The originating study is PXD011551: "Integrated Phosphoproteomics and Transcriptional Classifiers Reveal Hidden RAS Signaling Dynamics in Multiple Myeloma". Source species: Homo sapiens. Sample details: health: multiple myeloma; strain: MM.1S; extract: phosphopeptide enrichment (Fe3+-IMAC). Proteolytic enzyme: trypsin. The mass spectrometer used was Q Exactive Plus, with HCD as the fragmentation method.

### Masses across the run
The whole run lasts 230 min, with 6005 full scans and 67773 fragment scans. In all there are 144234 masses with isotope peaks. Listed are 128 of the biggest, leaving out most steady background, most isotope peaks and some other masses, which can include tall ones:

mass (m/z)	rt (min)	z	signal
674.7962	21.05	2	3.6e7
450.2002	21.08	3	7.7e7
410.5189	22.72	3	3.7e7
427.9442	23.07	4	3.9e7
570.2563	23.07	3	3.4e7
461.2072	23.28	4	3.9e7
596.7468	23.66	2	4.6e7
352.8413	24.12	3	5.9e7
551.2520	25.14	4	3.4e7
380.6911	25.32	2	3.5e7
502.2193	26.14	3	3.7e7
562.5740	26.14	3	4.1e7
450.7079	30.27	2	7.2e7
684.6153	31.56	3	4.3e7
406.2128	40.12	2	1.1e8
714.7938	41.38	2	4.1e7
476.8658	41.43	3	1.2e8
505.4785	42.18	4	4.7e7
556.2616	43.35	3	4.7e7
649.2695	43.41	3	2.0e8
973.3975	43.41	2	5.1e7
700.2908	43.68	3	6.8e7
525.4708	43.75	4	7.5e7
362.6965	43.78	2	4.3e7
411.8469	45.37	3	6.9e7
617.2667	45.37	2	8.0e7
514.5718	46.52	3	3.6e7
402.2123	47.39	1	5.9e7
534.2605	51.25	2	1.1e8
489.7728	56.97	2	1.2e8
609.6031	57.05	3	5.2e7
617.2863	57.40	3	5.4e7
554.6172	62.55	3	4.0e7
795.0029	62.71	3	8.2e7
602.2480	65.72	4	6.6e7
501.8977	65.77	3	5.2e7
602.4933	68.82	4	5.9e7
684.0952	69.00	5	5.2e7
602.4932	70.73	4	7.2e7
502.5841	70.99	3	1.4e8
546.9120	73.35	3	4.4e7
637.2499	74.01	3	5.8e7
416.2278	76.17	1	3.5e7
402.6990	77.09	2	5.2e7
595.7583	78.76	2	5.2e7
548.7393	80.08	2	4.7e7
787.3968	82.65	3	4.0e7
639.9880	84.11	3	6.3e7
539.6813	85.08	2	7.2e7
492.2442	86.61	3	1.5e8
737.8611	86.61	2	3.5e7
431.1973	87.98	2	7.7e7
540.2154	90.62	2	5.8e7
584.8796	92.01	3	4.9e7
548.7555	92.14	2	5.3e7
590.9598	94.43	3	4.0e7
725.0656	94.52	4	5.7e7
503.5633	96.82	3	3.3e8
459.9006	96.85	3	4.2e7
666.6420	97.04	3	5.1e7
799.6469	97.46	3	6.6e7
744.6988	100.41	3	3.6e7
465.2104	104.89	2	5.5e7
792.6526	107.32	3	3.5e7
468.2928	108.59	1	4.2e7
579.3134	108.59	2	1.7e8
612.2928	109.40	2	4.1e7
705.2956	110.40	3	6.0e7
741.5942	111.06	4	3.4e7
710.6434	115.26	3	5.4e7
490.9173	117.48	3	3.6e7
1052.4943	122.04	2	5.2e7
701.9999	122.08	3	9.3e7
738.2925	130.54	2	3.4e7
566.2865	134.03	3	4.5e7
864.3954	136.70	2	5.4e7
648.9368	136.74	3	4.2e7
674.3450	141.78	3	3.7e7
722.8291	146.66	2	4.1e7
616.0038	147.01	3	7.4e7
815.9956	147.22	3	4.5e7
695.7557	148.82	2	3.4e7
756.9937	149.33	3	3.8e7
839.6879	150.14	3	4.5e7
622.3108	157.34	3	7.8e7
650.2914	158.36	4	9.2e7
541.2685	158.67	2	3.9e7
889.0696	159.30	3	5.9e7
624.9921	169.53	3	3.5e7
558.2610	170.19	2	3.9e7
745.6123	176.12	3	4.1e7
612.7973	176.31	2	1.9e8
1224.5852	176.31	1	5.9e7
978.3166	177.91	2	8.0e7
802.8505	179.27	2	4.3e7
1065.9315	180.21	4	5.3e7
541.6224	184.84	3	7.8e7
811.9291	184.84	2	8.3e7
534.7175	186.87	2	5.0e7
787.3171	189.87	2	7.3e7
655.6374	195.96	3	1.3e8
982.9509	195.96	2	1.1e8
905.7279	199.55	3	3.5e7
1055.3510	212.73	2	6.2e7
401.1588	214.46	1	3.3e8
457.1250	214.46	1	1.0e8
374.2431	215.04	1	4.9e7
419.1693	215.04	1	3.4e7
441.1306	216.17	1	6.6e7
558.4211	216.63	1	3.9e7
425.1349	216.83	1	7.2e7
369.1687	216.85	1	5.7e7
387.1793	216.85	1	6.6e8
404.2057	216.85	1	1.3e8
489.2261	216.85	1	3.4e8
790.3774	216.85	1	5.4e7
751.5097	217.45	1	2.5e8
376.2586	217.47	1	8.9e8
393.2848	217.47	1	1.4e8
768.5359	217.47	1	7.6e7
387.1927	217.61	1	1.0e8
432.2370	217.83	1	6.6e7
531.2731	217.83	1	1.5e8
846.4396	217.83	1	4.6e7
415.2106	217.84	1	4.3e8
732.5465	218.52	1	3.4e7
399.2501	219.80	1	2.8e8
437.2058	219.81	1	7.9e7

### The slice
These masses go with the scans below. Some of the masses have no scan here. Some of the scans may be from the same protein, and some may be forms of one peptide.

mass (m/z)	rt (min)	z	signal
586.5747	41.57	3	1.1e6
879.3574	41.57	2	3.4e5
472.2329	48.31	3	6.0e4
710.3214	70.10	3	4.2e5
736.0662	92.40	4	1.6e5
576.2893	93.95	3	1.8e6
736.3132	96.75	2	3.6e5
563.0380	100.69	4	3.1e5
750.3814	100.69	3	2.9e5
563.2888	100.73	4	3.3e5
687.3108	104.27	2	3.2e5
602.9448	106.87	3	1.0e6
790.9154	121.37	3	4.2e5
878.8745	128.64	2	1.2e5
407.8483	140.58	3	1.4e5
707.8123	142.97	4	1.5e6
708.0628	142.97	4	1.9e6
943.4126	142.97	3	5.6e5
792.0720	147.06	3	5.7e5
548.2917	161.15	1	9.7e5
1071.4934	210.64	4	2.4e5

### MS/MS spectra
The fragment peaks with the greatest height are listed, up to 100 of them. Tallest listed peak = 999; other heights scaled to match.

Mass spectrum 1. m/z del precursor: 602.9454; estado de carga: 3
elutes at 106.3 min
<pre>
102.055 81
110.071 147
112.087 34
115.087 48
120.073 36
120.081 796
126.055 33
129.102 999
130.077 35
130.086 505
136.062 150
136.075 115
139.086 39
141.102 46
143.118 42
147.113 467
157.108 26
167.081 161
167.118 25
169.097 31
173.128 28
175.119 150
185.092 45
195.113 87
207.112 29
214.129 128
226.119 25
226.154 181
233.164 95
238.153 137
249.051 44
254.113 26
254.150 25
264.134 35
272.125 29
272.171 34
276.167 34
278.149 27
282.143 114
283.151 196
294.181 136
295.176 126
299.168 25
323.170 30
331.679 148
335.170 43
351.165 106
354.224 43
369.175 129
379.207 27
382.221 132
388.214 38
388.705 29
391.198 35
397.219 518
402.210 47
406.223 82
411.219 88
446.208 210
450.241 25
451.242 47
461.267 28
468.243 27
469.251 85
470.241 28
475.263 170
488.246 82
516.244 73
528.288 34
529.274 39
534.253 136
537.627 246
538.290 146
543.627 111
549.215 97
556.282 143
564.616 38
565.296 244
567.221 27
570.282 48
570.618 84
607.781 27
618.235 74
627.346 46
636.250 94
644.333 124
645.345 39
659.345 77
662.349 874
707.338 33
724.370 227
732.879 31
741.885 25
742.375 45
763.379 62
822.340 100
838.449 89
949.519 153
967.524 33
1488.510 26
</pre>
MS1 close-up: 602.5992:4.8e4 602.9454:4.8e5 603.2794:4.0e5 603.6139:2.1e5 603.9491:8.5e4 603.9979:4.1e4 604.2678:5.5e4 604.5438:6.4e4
Fragment assignments: 147.113 (y1 +K), 294.181 (y2 +F), 468.243 (y4 +SS), 565.296 (y5 +P), 283.151 (y5^2+), 662.349 (y6 +P), 331.679 (y6^2+), 214.129 (b2 +RG), 567.221 (b5 +S[Phospho]VS), 129.102 (y1-H2O), 130.086 (y1-NH3), 276.167 (y2-H2O), 644.333 (y6-H2O), 382.221 (b4-H3PO4), 469.251 (b5-H3PO4), 549.215 (b5-H2O), 556.282 (b6-H3PO4), 636.250 (b6-H2O), 822.340 (b8-H3PO4), 570.282 (prec-H3PO4^3+), 254.113 (internal PSS-H2O), 264.134 (internal PPS-H2O), 272.125 (internal PSS), 282.143 (internal PPS), 369.175 (internal PPSS), 516.244 (internal PPSSF), 112.087 (imm(R-NH3)), 120.081 (imm(F)), 570.618 (prec-H3PO4^3+ M+1)
Peptide call: RGS[Phospho]VSSVS[Phospho]PKPPSSFK (strong, 95%)
Protein: Denticleless protein homolog (DTL, Q9NZJ0)

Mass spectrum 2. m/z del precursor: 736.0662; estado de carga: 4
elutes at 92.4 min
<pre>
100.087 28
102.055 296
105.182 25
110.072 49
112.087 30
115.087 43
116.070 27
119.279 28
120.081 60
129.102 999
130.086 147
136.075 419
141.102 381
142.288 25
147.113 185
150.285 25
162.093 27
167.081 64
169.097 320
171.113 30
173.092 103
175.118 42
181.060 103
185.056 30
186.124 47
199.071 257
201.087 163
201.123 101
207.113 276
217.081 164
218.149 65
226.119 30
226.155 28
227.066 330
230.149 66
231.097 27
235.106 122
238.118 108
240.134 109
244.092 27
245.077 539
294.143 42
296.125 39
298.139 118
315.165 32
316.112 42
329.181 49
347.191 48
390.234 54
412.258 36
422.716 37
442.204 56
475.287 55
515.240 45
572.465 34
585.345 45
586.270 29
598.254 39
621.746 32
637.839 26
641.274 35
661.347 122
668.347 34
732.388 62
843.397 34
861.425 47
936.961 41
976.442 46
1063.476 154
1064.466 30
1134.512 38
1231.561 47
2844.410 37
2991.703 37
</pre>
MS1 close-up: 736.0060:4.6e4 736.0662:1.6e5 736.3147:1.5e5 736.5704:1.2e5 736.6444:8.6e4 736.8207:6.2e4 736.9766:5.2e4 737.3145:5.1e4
Fragment assignments: 147.113 (y1 +K), 218.149 (y2 +A), 347.191 (y3 +E), 475.287 (y4 +K), 661.347 (y6 +GE), 732.388 (y7 +A), 861.425 (y8 +E), 976.442 (y9 +D), 1063.476 (y10 +S), 1134.512 (y11 +A), 1231.561 (y12 +P), 245.077 (b2 +ED), 129.102 (y1-H2O), 130.086 (y1-NH3), 201.123 (y2-NH3), 329.181 (y3-H2O), 227.066 (b2-H2O), 102.055 (a1), 217.081 (a2), 298.139 (internal PAE), 315.165 (internal GEK), 316.112 (internal DEA)
Peptide call: EDLPAENGETKTEES[Phospho]PASDEAGEKEAK (moderate, 70%); EDLPAENGET[Phospho]KTEESPASDEAGEKEAK (very weak, 10%); EDLPAENGETKT[Phospho]EESPASDEAGEKEAK (very weak, 10%)
Protein: Non-histone chromosomal protein HMG-14 (HMGN1, P05114)

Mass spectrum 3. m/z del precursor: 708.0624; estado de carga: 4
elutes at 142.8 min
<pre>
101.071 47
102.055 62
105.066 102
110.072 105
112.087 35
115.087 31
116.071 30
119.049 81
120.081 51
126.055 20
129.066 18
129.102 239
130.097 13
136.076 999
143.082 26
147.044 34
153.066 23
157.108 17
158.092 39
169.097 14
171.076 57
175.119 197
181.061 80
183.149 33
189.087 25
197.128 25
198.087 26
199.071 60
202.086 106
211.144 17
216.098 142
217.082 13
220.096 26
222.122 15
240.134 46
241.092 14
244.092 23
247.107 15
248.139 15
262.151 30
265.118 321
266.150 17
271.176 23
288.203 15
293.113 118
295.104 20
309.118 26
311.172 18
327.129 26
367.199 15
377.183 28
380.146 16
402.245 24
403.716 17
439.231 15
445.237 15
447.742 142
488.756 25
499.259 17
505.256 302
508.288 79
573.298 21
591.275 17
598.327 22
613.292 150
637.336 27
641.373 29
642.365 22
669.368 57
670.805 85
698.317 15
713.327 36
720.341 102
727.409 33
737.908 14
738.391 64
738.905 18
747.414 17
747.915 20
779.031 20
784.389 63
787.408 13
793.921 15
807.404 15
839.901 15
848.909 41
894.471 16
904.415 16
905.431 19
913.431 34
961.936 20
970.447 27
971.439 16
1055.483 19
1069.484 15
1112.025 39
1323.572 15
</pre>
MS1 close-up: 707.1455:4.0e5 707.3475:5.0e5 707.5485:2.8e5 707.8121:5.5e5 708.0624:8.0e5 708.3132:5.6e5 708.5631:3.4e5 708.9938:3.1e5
Fragment assignments: 175.119 (y1 +R), 288.203 (y2 +L), 508.288 (y4 +GY), 637.336 (y5 +E), 894.471 (y7 +RT), 447.742 (y7^2+), 505.256 (y8^2+ +D), 613.292 (y10^2+ +TD), 670.805 (y11^2+ +D), 720.341 (y12^2+ +V), 784.389 (y13^2+ +K), 848.909 (y14^2+ +E), 913.431 (y15^2+ +E), 970.447 (y16^2+ +N), 293.113 (b2 +YE), 380.146 (b3 +S), 157.108 (y1-H2O), 158.092 (y1-NH3), 271.176 (y2-NH3), 439.231 (y7-NH3^2+), 1323.572 (y11-NH3), 839.901 (y14-H2O^2+), 961.936 (y16-NH3^2+), 1055.483 (y18-H3PO4^2+), 1112.025 (y19-H3PO4^2+), 265.118 (a2), 189.087 (internal ES-CO), 198.087 (internal SQ-H2O), 199.071 (internal ES-H2O), 216.098 (internal SQ), 217.082 (internal ES), 244.092 (internal NE), 101.071 (imm(Q)), 102.055 (imm(E)), 112.087 (imm(R-NH3)), 136.076 (imm(Y))
Peptide call: YESQLS[Phospho]TNEEKVDTDDRTEGYLR via the M+1 peak (moderate, 80%); YESQLST[Phospho]NEEKVDTDDRTEGYLR via the M+1 peak (very weak, 20%)
Protein: Zinc transporter ZIP6 (SLC39A6, Q13433)

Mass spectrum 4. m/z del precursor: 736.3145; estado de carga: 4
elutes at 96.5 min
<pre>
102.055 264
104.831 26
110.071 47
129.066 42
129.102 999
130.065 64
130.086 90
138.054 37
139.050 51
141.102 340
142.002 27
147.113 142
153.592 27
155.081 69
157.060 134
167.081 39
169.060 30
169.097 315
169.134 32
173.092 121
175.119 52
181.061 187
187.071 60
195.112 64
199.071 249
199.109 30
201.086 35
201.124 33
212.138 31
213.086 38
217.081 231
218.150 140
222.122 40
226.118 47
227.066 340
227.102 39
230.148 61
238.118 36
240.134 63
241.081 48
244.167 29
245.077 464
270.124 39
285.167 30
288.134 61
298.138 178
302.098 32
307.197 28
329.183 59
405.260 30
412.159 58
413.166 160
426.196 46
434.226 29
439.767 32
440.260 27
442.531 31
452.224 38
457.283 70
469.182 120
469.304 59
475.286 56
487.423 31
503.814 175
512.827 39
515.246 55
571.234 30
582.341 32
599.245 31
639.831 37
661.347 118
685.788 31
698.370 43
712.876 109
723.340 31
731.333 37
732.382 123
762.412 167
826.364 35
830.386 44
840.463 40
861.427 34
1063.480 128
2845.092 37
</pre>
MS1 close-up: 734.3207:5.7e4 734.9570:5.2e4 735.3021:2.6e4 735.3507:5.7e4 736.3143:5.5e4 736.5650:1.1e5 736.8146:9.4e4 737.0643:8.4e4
Fragment assignments: 147.113 (y1 +K), 218.150 (y2 +A), 475.286 (y4 +KE), 661.347 (y6 +GE), 732.382 (y7 +A), 861.427 (y8 +E), 1063.480 (y10 +SD), 245.077 (b2 +ED), 826.364 (b8), 129.102 (y1-H2O), 130.086 (y1-NH3), 201.124 (y2-NH3), 329.183 (y3-H2O), 457.283 (y4-H2O), 227.066 (b2-H2O), 102.055 (a1), 217.081 (a2), 298.138 (internal PAE), 571.234 (internal PASDEA)
Peptide call: EDLPAENGETKTEES[Phospho]PASDEAGEKEAK via the M+1 peak (weak, 40%); EDLPAEN[Deamidated]GET[Phospho]KTEESPASDEAGEKEAK (weak, 40%); EDLPAENGET[Phospho]KTEESPASDEAGEKEAK via the M+1 peak (very weak, 5%); something else (very weak, 15%)
Protein: Non-histone chromosomal protein HMG-14 (HMGN1, P05114)

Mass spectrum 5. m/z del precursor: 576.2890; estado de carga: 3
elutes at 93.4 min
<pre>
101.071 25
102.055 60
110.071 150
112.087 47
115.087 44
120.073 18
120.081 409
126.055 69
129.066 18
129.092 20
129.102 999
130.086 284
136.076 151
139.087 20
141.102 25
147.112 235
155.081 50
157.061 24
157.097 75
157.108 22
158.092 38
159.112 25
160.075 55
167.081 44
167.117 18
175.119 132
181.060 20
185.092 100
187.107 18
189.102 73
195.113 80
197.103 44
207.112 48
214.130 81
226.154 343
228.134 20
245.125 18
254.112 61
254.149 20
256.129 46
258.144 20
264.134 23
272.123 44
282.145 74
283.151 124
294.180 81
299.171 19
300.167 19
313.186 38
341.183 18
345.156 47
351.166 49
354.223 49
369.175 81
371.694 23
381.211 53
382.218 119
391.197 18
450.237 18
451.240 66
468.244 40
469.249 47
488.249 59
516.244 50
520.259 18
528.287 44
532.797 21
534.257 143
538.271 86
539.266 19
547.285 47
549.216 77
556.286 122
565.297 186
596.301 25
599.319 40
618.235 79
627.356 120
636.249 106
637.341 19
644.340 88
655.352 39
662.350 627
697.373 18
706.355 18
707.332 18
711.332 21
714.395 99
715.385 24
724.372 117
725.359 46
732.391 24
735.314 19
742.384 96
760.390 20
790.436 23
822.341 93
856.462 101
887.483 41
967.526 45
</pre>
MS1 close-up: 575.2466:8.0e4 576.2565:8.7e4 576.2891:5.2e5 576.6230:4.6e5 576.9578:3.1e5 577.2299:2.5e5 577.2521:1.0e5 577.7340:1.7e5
Relative to scan 1, the neutral mass is about 79.97 Da lighter. The peaks in common include scan 1's b2, y1, y2, y4, y5, y5^2+ and y6.
Fragment assignments: 147.112 (y1 +K), 294.180 (y2 +F), 381.211 (y3 +S), 468.244 (y4 +S), 565.297 (y5 +P), 283.151 (y5^2+), 662.350 (y6 +P), 790.436 (y7 +K), 887.483 (y8 +P), 214.130 (b2 +RG), 129.102 (y1-H2O), 130.086 (y1-NH3), 450.237 (y4-H2O), 547.285 (y5-H2O), 644.340 (y6-H2O), 197.103 (b2-NH3), 382.218 (b4-H3PO4), 469.249 (b5-H3PO4), 549.216 (b5-H2O), 556.286 (b6-H3PO4), 636.249 (b6-H2O), 655.352 (b7-H3PO4), 735.314 (b7-H2O), 742.384 (b8-H3PO4), 822.341 (b8-H2O), 371.694 (b8-H3PO4^2+), 967.526 (b10-H3PO4), 532.797 (b11-H3PO4^2+), 157.097 (internal SP-CO), 159.112 (internal VS-CO), 167.081 (internal SP-H2O), 167.117 (internal PP-CO), 185.092 (internal SP), 187.107 (internal VS), 195.113 (internal PP), 226.154 (internal PK), 254.112 (internal PSS-H2O), 264.134 (internal PPS-H2O), 272.123 (internal PSS), 282.145 (internal PPS), 313.186 (internal SPK), 369.175 (internal PPSS), 516.244 (internal PPSSF), 112.087 (imm(R-NH3)), 120.081 (imm(F))
Peptide call: RGS[Phospho]VSSVSPKPPSSFK (strong, 90%); RGSVS[Phospho]SVSPKPPSSFK (very weak, 5%)
Protein: Denticleless protein homolog (DTL, Q9NZJ0)

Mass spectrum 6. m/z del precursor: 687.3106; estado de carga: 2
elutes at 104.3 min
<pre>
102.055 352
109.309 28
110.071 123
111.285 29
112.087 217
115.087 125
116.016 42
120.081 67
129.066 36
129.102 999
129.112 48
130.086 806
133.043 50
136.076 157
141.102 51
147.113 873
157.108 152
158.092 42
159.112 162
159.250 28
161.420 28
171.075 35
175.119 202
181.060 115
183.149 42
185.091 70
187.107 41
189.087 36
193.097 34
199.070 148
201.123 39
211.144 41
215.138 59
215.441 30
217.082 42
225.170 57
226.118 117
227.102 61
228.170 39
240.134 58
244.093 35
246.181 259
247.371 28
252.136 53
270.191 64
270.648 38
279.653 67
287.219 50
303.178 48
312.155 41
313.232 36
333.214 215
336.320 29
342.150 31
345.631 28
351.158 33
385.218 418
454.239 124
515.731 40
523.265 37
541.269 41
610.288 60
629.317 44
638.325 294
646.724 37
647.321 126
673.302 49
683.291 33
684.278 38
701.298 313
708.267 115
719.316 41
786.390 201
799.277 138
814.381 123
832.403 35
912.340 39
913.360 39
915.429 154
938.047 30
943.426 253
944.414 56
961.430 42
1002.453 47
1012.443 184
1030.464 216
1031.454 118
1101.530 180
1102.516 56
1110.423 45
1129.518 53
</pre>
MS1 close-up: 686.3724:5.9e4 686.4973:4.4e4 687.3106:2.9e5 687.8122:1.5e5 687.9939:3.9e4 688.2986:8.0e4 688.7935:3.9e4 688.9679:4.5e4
Fragment assignments: 147.113 (y1 +K), 246.181 (y2 +V), 333.214 (y3 +S), 270.191 (b2 +RL), 385.218 (b3 +D), 799.277 (b6 +S[Phospho]SC[Carbamidomethyl]), 129.102 (y1-H2O), 130.086 (y1-NH3), 228.170 (y2-H2O), 454.239 (b4-H3PO4), 541.269 (b5-H3PO4), 701.298 (b6-H3PO4), 351.158 (b6-H3PO4^2+), 814.381 (b7-H3PO4), 943.426 (b8-H3PO4), 1030.464 (b9-H3PO4), 1110.423 (b9-H2O), 515.731 (b9-H3PO4^2+), 1129.518 (b10-H3PO4), 129.112 (a1), 638.325 (prec-H3PO4^2+), 159.112 (internal SV-CO), 187.107 (internal SV), 189.087 (internal ES-CO), 199.070 (internal ES-H2O), 217.082 (internal ES), 102.055 (imm(E)), 112.087 (imm(R-NH3)), 133.043 (imm(C(cam)))
Peptide call: RLDS[Phospho]SC[Carbamidomethyl]LESVK (moderate, 75%); RLDSS[Phospho]C[Carbamidomethyl]LESVK (very weak, 20%)
Protein: Denticleless protein homolog (DTL, Q9NZJ0)

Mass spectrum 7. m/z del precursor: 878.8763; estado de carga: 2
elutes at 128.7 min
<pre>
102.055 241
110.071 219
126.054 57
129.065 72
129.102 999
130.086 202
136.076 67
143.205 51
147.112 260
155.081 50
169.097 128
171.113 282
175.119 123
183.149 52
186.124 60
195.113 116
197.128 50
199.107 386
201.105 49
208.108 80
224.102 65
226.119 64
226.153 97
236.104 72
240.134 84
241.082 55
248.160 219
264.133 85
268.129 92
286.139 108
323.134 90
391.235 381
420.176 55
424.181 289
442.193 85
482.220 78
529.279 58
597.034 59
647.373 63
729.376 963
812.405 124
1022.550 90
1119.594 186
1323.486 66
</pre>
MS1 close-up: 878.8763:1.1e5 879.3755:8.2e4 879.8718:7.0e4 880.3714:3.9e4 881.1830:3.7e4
Fragment assignments: 147.112 (y1 +K), 248.160 (y2 +T), 729.376 (y7), 199.107 (b2 +TP), 286.139 (b3 +S), 129.102 (y1-H2O), 130.086 (y1-NH3), 812.405 (y8-H3PO4), 1022.550 (y10-H3PO4), 1119.594 (y11-H3PO4), 268.129 (b3-H2O), 442.193 (b5-H3PO4), 171.113 (a2), 169.097 (internal PA), 195.113 (internal PP), 482.220 (internal PPASE), 102.055 (imm(E))
Peptide call: TPSSS[Phospho]PPIT[Phospho]PPASETK (moderate, 80%); TPSS[Phospho]SPPIT[Phospho]PPASETK (very weak, 20%)
Protein: Denticleless protein homolog (DTL, Q9NZJ0)

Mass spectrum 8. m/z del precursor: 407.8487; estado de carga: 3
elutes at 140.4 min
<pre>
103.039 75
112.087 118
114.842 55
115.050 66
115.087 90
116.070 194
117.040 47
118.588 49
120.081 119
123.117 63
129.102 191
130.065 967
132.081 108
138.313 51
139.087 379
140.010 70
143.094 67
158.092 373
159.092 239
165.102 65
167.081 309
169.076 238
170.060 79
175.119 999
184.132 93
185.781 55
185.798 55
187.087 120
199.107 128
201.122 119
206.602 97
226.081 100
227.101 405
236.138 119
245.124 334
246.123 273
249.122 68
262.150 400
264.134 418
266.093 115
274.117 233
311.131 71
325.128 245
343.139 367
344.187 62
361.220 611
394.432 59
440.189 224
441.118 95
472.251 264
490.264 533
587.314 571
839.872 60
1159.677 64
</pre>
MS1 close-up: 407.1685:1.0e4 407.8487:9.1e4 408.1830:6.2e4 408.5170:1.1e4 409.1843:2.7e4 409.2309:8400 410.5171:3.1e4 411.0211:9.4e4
Fragment assignments: 175.119 (y1 +R), 262.150 (y2 +S), 361.220 (y3 +V), 490.264 (y4 +E), 587.314 (y5 +P), 274.117 (b2 +SW), 441.118 (b3 +S[Phospho]), 158.092 (y1-NH3), 245.124 (y2-NH3), 344.187 (y3-NH3), 472.251 (y4-H2O), 343.139 (b3-H3PO4), 440.189 (b4-H3PO4), 246.123 (a2), 199.107 (internal PE-CO), 227.101 (internal PE), 112.087 (imm(R-NH3)), 159.092 (imm(W))
Peptide call: SWS[Phospho]PPPEVSR (very strong, 98%)
Protein: Acetyl-coenzyme A synthetase, cytoplasmic (ACSS2, Q9NR19)

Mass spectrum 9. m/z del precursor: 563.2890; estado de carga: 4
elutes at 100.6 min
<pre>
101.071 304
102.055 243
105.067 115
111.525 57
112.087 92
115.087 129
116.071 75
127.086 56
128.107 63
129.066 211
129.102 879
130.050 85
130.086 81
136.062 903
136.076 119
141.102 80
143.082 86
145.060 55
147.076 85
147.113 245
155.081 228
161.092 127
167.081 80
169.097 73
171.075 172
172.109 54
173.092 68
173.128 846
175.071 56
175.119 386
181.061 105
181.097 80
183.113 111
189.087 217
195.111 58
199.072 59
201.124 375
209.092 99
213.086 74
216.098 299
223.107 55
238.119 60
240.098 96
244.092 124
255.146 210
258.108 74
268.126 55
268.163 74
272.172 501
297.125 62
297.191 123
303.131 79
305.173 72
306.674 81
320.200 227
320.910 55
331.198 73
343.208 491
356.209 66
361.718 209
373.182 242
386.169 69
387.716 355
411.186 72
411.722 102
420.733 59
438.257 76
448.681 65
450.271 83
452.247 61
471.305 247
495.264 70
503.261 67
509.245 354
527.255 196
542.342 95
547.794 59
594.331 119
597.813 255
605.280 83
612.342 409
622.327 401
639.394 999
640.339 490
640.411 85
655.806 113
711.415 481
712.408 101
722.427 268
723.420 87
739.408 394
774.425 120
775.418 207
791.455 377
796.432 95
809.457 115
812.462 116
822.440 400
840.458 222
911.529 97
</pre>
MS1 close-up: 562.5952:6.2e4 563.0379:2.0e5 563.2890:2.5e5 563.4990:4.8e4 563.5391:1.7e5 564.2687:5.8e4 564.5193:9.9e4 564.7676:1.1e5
Fragment assignments: 175.119 (y1 +R), 272.172 (y2 +P), 343.208 (y3 +A), 172.109 (y3^2+), 471.305 (y4 +K), 542.342 (y5 +A), 639.394 (y6 +P), 320.200 (y6^2+), 605.280 (y11^2+), 655.806 (y12^2+ +T), 373.182 (b3 +ESR), 527.255 (b5 +PG), 640.339 (b6 +L), 739.408 (b7 +V), 840.458 (b8 +T), 420.733 (b8^2+), 255.146 (y2-NH3), 722.427 (y7-H3PO4), 361.718 (y7-H3PO4^2+), 809.457 (y8-H3PO4), 199.072 (b2-H2O), 509.245 (b5-H2O), 622.327 (b6-H2O), 822.440 (b8-H2O), 411.722 (b8-H2O^2+), 102.055 (a1), 189.087 (a2), 612.342 (a6), 711.415 (a7), 812.462 (a8), 268.163 (internal PGL), 297.191 (internal PAK), 303.131 (internal SSQ), 101.071 (imm(Q)), 112.087 (imm(R-NH3))
Peptide call: ESRPGLVTVTSSQST[Phospho]PAKAPR via the M+1 peak (strong, 95%)
Protein: Denticleless protein homolog (DTL, Q9NZJ0)

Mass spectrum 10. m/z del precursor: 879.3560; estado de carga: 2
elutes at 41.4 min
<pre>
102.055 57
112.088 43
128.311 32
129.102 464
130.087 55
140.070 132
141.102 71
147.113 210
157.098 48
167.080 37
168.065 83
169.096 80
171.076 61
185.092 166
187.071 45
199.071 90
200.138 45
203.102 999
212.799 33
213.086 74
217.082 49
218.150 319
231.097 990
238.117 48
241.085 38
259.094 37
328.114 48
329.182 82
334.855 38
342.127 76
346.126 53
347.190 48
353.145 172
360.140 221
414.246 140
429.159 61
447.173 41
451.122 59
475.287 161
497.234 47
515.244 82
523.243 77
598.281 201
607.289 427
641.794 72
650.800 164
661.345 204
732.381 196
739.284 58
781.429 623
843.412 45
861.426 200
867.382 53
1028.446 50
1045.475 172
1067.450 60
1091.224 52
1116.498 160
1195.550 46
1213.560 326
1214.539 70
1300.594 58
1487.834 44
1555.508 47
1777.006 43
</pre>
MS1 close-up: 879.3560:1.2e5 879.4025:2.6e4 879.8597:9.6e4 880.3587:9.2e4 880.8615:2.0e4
Fragment assignments: 147.113 (y1 +K), 218.150 (y2 +A), 347.190 (y3 +E), 475.287 (y4 +K), 661.345 (y6 +GE), 732.381 (y7 +A), 861.426 (y8 +E), 231.097 (b2 +TE), 360.140 (b3 +E), 447.173 (b4 +S), 129.102 (y1-H2O), 130.087 (y1-NH3), 200.138 (y2-H2O), 329.182 (y3-H2O), 843.412 (y8-H2O), 1045.475 (y10-H3PO4), 523.243 (y10-H3PO4^2+), 1116.498 (y11-H3PO4), 1213.560 (y12-H3PO4), 607.289 (y12-H3PO4^2+), 1300.594 (y13-H3PO4), 650.800 (y13-H3PO4^2+), 213.086 (b2-H2O), 342.127 (b3-H2O), 429.159 (b4-H2O), 203.102 (a2), 141.102 (internal PA-CO), 157.098 (internal SP-CO), 167.080 (internal SP-H2O), 169.096 (internal PA), 185.092 (internal SP), 187.071 (internal GE), 199.071 (internal ES-H2O), 217.082 (internal ES), 259.094 (internal EE), 328.114 (internal EES-H2O), 346.126 (internal EES), 451.122 (internal PAS[Phospho]D), 102.055 (imm(E))
Peptide call: TEESPAS[Phospho]DEAGEKEAK (very strong, 99%)
Protein: Non-histone chromosomal protein HMG-14 (HMGN1, P05114)

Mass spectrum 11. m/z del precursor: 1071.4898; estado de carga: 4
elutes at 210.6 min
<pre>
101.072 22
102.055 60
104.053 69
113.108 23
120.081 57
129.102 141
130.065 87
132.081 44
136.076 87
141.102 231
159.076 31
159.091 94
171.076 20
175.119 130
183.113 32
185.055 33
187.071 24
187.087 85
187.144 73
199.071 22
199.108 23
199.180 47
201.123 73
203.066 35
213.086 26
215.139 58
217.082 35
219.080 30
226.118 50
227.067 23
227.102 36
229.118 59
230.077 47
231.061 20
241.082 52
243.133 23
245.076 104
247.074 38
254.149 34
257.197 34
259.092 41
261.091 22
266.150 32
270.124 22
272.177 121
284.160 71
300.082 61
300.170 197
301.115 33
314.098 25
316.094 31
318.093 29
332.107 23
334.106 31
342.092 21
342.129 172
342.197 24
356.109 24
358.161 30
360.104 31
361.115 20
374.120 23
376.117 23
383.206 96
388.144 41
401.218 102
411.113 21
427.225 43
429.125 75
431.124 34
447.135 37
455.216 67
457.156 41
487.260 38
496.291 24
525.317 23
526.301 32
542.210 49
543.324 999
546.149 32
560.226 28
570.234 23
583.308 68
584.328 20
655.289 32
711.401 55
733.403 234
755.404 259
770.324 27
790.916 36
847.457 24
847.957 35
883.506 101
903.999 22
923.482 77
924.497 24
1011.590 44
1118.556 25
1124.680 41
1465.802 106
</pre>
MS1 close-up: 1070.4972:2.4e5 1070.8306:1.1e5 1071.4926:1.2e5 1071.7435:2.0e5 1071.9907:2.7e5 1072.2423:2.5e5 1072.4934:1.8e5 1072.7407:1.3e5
Fragment assignments: 175.119 (y1 +R), 543.324 (y5), 755.404 (y7 +PD), 883.506 (y8 +K), 1011.590 (y9 +K), 1124.680 (y10 +L), 1465.802 (y13 +PED), 733.403 (y13^2+), 790.916 (y14^2+ +D), 847.457 (y15^2+ +L), 903.999 (y16^2+ +L), 300.170 (b2 +LW), 401.218 (b3 +T), 525.317 (y5-H2O), 526.301 (y5-NH3), 1118.556 (y20-NH3^2+), 383.206 (b3-H2O), 496.291 (b4-H2O), 272.177 (a2), 159.076 (internal SA), 183.113 (internal LS-H2O), 185.055 (internal DS-H2O), 187.144 (internal TL-CO), 199.108 (internal PE-CO), 201.123 (internal LS), 203.066 (internal DS), 213.086 (internal DP), 215.139 (internal TL), 217.082 (internal ED-CO), 219.080 (internal DM-CO), 227.067 (internal ED-H2O), 227.102 (internal PE), 229.118 (internal DL), 230.077 (internal ND), 231.061 (internal DD), 243.133 (internal EL), 245.076 (internal ED), 247.074 (internal DM), 257.197 (internal KK), 261.091 (internal ME), 300.082 (internal DSD-H2O), 301.115 (internal AND), 314.098 (internal SDE-H2O), 318.093 (internal DSD), 332.107 (internal SDE), 342.092 (internal EDD-H2O), 342.129 (internal DPE), 358.161 (internal DEL), 360.104 (internal EDD), 361.115 (internal NDM), 376.117 (internal DME), 388.144 (internal SAND), 447.135 (internal DSDE), 455.216 (internal LDPE), 457.156 (internal DPED), 583.308 (internal PEDLK), 711.401 (internal PEDLKK), 102.055 (imm(E)), 104.053 (imm(M)), 159.091 (imm(W)), 847.957 (y15^2+ M+1)
Peptide call: LWTLSANDMEDDS[Phospho]MDLIDSDELLDPEDLKKPDPASLR (very weak, 35%); LWTLS[Phospho]ANDMEDDSMDLIDSDELLDPEDLKKPDPASLR (very weak, 25%); LWTLSANDMEDDSMDLIDS[Phospho]DELLDPEDLKKPDPASLR (very weak, 25%)
Protein: Anamorsin (CIAPIN1, Q6FI81)

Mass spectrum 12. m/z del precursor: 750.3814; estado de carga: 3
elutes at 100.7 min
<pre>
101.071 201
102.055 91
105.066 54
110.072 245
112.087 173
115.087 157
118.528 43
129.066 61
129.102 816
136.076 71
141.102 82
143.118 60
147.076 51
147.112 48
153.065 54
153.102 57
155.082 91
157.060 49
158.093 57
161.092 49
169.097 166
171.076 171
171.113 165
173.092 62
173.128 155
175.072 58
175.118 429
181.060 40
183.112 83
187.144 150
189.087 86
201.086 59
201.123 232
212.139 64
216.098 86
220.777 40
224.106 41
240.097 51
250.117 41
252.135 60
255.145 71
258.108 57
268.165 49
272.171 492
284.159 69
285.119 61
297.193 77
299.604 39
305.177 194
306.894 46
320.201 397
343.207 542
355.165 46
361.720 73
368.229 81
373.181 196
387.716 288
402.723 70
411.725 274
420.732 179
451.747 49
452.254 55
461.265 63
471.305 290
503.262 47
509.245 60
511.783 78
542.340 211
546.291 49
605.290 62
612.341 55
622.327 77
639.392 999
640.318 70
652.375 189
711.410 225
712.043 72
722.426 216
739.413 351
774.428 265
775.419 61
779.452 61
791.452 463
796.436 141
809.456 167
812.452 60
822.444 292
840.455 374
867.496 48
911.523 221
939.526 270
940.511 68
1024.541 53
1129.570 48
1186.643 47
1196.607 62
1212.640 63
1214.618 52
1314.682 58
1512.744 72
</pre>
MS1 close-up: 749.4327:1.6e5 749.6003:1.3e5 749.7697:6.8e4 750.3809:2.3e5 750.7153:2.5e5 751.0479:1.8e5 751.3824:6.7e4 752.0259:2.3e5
Fragment assignments: 175.118 (y1 +R), 272.171 (y2 +P), 343.207 (y3 +A), 471.305 (y4 +K), 542.340 (y5 +A), 639.392 (y6 +P), 320.201 (y6^2+), 605.290 (y11^2+), 373.181 (b3 +ESR), 739.413 (b7), 840.455 (b8 +T), 420.732 (b8^2+), 939.526 (b9 +V), 1214.618 (b12 +TSS), 158.093 (y1-NH3), 255.145 (y2-NH3), 722.426 (y7-H3PO4), 361.720 (y7-H3PO4^2+), 809.456 (y8-H3PO4), 1024.541 (y10-H3PO4), 1212.640 (y12-H3PO4), 509.245 (b5-H2O), 622.327 (b6-H2O), 822.444 (b8-H2O), 411.725 (b8-H2O^2+), 461.265 (b9-H2O^2+), 511.783 (b10-H2O^2+), 1196.607 (b12-H2O), 1512.744 (b15-H3PO4), 102.055 (a1), 189.087 (a2), 711.410 (a7), 911.523 (a9), 1186.643 (a12), 141.102 (internal PA-CO), 143.118 (internal GL-CO), 147.076 (internal SS-CO), 155.082 (internal PG), 157.060 (internal SS-H2O), 169.097 (internal PA), 171.113 (internal GL), 173.128 (internal VT-CO), 175.072 (internal SS), 183.112 (internal VT-H2O), 201.123 (internal VT), 216.098 (internal SQ), 268.165 (internal PGL), 297.193 (internal PAK), 368.229 (internal PAKA), 101.071 (imm(Q)), 112.087 (imm(R-NH3))
Peptide call: ESRPGLVTVTSSQST[Phospho]PAKAPR (very strong, 98%)
Protein: Denticleless protein homolog (DTL, Q9NZJ0)

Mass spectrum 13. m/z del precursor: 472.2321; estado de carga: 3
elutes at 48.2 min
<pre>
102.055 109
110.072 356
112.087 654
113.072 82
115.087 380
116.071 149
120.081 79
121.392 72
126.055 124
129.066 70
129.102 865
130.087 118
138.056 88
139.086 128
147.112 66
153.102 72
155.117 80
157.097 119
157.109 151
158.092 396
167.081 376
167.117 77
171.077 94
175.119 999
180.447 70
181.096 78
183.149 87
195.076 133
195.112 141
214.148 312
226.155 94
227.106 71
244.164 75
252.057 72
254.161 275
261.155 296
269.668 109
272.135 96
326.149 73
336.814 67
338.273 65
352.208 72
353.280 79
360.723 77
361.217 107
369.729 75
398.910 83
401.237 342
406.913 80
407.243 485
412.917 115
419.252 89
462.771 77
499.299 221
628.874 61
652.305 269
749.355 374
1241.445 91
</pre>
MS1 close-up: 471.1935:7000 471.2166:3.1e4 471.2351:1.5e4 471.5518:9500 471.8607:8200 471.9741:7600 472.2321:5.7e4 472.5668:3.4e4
Fragment assignments: none made
Peptide call: no confident match

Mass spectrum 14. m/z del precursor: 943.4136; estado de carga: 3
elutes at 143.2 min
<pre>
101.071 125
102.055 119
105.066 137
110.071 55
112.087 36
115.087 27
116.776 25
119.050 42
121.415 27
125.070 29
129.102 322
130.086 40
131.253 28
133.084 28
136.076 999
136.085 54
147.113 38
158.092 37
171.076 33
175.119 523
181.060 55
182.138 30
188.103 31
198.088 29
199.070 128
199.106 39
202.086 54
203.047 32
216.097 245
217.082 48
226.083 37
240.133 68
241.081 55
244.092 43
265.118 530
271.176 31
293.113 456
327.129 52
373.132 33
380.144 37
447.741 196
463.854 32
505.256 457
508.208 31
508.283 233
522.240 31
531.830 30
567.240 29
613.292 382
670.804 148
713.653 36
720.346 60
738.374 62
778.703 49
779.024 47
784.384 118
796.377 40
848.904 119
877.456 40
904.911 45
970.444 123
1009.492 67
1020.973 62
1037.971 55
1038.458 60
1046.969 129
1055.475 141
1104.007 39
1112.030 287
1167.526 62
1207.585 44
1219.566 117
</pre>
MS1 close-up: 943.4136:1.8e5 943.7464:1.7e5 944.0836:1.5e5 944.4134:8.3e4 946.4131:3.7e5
Fragment assignments: 175.119 (y1 +R), 508.283 (y4 +GYL), 738.374 (y6 +TE), 447.741 (y7^2+ +R), 1009.492 (y8 +D), 505.256 (y8^2+), 613.292 (y10^2+ +TD), 670.804 (y11^2+ +D), 720.346 (y12^2+ +V), 784.384 (y13^2+ +K), 848.904 (y14^2+ +E), 970.444 (y16^2+ +NE), 1020.973 (y17^2+ +T), 293.113 (b2 +YE), 380.144 (b3 +S), 508.208 (b4 +Q), 158.092 (y1-NH3), 271.176 (y2-NH3), 877.456 (y7-NH3), 1207.585 (y10-H2O), 904.911 (y15-NH3^2+), 1055.475 (y18-H3PO4^2+), 1112.030 (y19-H3PO4^2+), 1219.566 (y21-H3PO4^2+), 265.118 (a2), 188.103 (internal SQ-CO), 198.088 (internal SQ-H2O), 199.070 (internal ES-H2O), 216.097 (internal SQ), 217.082 (internal ES), 226.083 (internal NE-H2O), 244.092 (internal NE), 373.132 (internal NEE), 101.071 (imm(Q)), 102.055 (imm(E)), 112.087 (imm(R-NH3)), 136.076 (imm(Y))
Peptide call: YESQLS[Phospho]TNEEKVDTDDRTEGYLR (very strong, 98%)
Protein: Zinc transporter ZIP6 (SLC39A6, Q13433)

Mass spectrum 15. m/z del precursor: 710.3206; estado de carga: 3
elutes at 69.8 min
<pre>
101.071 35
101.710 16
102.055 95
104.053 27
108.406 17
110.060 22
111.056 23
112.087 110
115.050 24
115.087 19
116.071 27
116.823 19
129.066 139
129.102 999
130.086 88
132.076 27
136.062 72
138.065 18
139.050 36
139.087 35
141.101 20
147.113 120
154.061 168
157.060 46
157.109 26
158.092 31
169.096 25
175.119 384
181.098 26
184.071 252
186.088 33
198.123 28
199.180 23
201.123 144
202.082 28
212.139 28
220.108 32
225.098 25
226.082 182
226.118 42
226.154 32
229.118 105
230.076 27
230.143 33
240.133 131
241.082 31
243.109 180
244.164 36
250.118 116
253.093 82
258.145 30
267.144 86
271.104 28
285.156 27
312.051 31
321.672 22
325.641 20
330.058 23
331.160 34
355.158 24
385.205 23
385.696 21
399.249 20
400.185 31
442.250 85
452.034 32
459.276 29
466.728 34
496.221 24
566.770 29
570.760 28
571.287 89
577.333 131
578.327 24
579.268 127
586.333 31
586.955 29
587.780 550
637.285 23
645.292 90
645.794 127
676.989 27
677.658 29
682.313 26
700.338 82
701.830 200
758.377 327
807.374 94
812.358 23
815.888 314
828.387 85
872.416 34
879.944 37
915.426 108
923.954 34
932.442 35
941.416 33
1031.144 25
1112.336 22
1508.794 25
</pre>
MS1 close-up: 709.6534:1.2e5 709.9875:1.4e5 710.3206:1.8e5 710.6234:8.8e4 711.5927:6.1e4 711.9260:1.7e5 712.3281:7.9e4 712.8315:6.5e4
Fragment assignments: 175.119 (y1 +R), 459.276 (y3 +QR), 230.143 (y3^2+), 932.442 (y7), 466.728 (y7^2+), 587.780 (y9^2+ +NQ), 645.292 (y10^2+ +D), 701.830 (y11^2+ +L), 758.377 (y12^2+ +L), 815.888 (y13^2+ +D), 879.944 (y14^2+ +K), 115.050 (b2 +GG), 202.082 (b3 +S), 157.109 (y1-H2O), 158.092 (y1-NH3), 442.250 (y3-NH3), 571.287 (y4-NH3), 700.338 (y5-NH3), 828.387 (y6-NH3), 915.426 (y7-NH3), 579.268 (y9-NH3^2+), 807.374 (y13-NH3^2+), 184.071 (b3-H2O), 271.104 (b4-H3PO4), 676.989 (prec-H3PO4^3+), 101.071 (imm(Q)), 102.055 (imm(E)), 112.087 (imm(R-NH3)), 645.794 (y10^2+ M+1)
Peptide call: GGSS[Phospho]KDLLDNQSQEEQRR via the M+2 peak (moderate, 65%); GGS[Phospho]SKDLLDNQSQEEQRR via the M+2 peak (very weak, 35%)
Protein: Eukaryotic translation initiation factor 4 gamma 3 (EIF4G3, O43432)

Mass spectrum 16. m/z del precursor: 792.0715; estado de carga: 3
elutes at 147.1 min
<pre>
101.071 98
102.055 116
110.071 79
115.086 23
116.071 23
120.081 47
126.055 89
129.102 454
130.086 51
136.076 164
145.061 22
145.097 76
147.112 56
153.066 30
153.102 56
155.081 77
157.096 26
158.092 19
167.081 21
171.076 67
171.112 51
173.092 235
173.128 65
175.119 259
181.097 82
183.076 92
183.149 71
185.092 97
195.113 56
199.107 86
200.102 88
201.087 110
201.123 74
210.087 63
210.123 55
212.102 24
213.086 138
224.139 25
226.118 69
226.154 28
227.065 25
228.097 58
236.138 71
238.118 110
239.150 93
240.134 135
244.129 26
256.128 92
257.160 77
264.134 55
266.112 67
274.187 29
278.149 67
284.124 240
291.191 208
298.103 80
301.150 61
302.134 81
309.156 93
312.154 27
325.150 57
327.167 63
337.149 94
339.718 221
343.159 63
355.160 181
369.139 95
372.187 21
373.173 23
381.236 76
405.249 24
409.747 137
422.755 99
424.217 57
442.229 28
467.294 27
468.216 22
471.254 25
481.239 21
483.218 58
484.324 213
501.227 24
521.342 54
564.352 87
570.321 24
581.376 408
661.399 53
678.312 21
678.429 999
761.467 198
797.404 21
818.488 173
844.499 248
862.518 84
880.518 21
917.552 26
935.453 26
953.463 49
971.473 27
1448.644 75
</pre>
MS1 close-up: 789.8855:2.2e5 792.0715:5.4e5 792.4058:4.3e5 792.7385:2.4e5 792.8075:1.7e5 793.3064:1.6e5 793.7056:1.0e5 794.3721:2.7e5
Fragment assignments: 175.119 (y1 +R), 274.187 (y2 +V), 484.324 (y4 +PL), 581.376 (y5 +P), 291.191 (y5^2+), 678.429 (y6 +P), 339.718 (y6^2+), 201.087 (b2 +EA), 302.134 (b3 +T), 373.173 (b4 +A), 501.227 (b5 +Q), 971.473 (b10), 158.092 (y1-NH3), 257.160 (y2-NH3), 467.294 (y4-NH3), 564.352 (y5-NH3), 661.399 (y6-NH3), 761.467 (y7-H3PO4), 381.236 (y7-H3PO4^2+), 862.518 (y8-H3PO4), 183.076 (b2-H2O), 284.124 (b3-H2O), 355.160 (b4-H2O), 483.218 (b5-H2O), 953.463 (b10-H2O), 102.055 (a1), 173.092 (a2), 129.102 (internal VG-CO), 145.061 (internal GS), 157.096 (internal VG), 171.112 (internal PT-CO), 173.128 (internal TV-CO), 181.097 (internal PT-H2O), 195.113 (internal PP), 199.107 (internal PT), 200.102 (internal AQ), 201.123 (internal TV), 226.118 (internal ATA-H2O), 226.154 (internal KP), 238.118 (internal PTG-H2O), 244.129 (internal ATA), 256.128 (internal PTG), 301.150 (internal TAQ), 343.159 (internal PTGS), 372.187 (internal ATAQ), 405.249 (internal PPPL), 442.229 (internal PTGSV), 101.071 (imm(Q))
Peptide call: EATAQKPTGSVGSTVTT[Phospho]PPPLVR (moderate, 75%); EATAQKPTGSVGS[Phospho]TVTTPPPLVR (very weak, 15%); EATAQKPTGSVGST[Phospho]VTTPPPLVR (very weak, 5%)
Protein: Transcriptional repressor p66-alpha (GATAD2A, Q86YP4)

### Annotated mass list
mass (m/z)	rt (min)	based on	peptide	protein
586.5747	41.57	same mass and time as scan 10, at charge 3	TEESPAS[Phospho]DEAGEKEAK	HMGN1
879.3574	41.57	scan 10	TEESPAS[Phospho]DEAGEKEAK	HMGN1
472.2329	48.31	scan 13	unknown	-
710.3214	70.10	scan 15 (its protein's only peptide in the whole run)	GGSS[Phospho]KDLLDNQSQEEQRR via the M+2 peak (site uncertain)	EIF4G3 (rests on one peptide)
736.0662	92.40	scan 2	EDLPAENGETKTEES[Phospho]PASDEAGEKEAK (site uncertain)	HMGN1
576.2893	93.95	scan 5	RGS[Phospho]VSSVSPKPPSSFK (site uncertain)	DTL
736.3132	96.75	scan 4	EDLPAENGETKTEES[Phospho]PASDEAGEKEAK via the M+1 peak (modification uncertain)	HMGN1
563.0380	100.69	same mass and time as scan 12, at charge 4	ESRPGLVTVTSSQST[Phospho]PAKAPR	DTL
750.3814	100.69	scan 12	ESRPGLVTVTSSQST[Phospho]PAKAPR	DTL
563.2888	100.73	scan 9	ESRPGLVTVTSSQST[Phospho]PAKAPR via the M+1 peak	DTL
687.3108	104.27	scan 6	RLDS[Phospho]SC[Carbamidomethyl]LESVK (site uncertain)	DTL
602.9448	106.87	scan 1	RGS[Phospho]VSSVS[Phospho]PKPPSSFK	DTL
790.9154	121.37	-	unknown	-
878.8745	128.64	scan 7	TPSSS[Phospho]PPIT[Phospho]PPASETK (site uncertain)	DTL
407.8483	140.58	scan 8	SWS[Phospho]PPPEVSR	ACSS2
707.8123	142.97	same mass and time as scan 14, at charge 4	YESQLS[Phospho]TNEEKVDTDDRTEGYLR	SLC39A6
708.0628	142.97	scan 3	YESQLS[Phospho]TNEEKVDTDDRTEGYLR via the M+1 peak (site uncertain)	SLC39A6
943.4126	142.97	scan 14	YESQLS[Phospho]TNEEKVDTDDRTEGYLR	SLC39A6
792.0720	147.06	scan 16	EATAQKPTGSVGSTVTT[Phospho]PPPLVR (site uncertain)	GATAD2A
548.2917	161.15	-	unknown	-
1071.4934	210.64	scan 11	LWTLSANDMEDDS[Phospho]MDLIDSDELLDPEDLKKPDPASLR (site uncertain)	CIAPIN1

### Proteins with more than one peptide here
- Scans 1, 5, 6, 7, 9 and 12: 4 peptides of Denticleless protein homolog (DTL, Q9NZJ0). These scans cover residues 415-435, 483-498, 508-523 and 554-564 of its 730 residues.
- Scans 2, 4 and 10: 2 peptides of Non-histone chromosomal protein HMG-14 (HMGN1, P05114). These scans cover residues 72-98 of its 100 residues.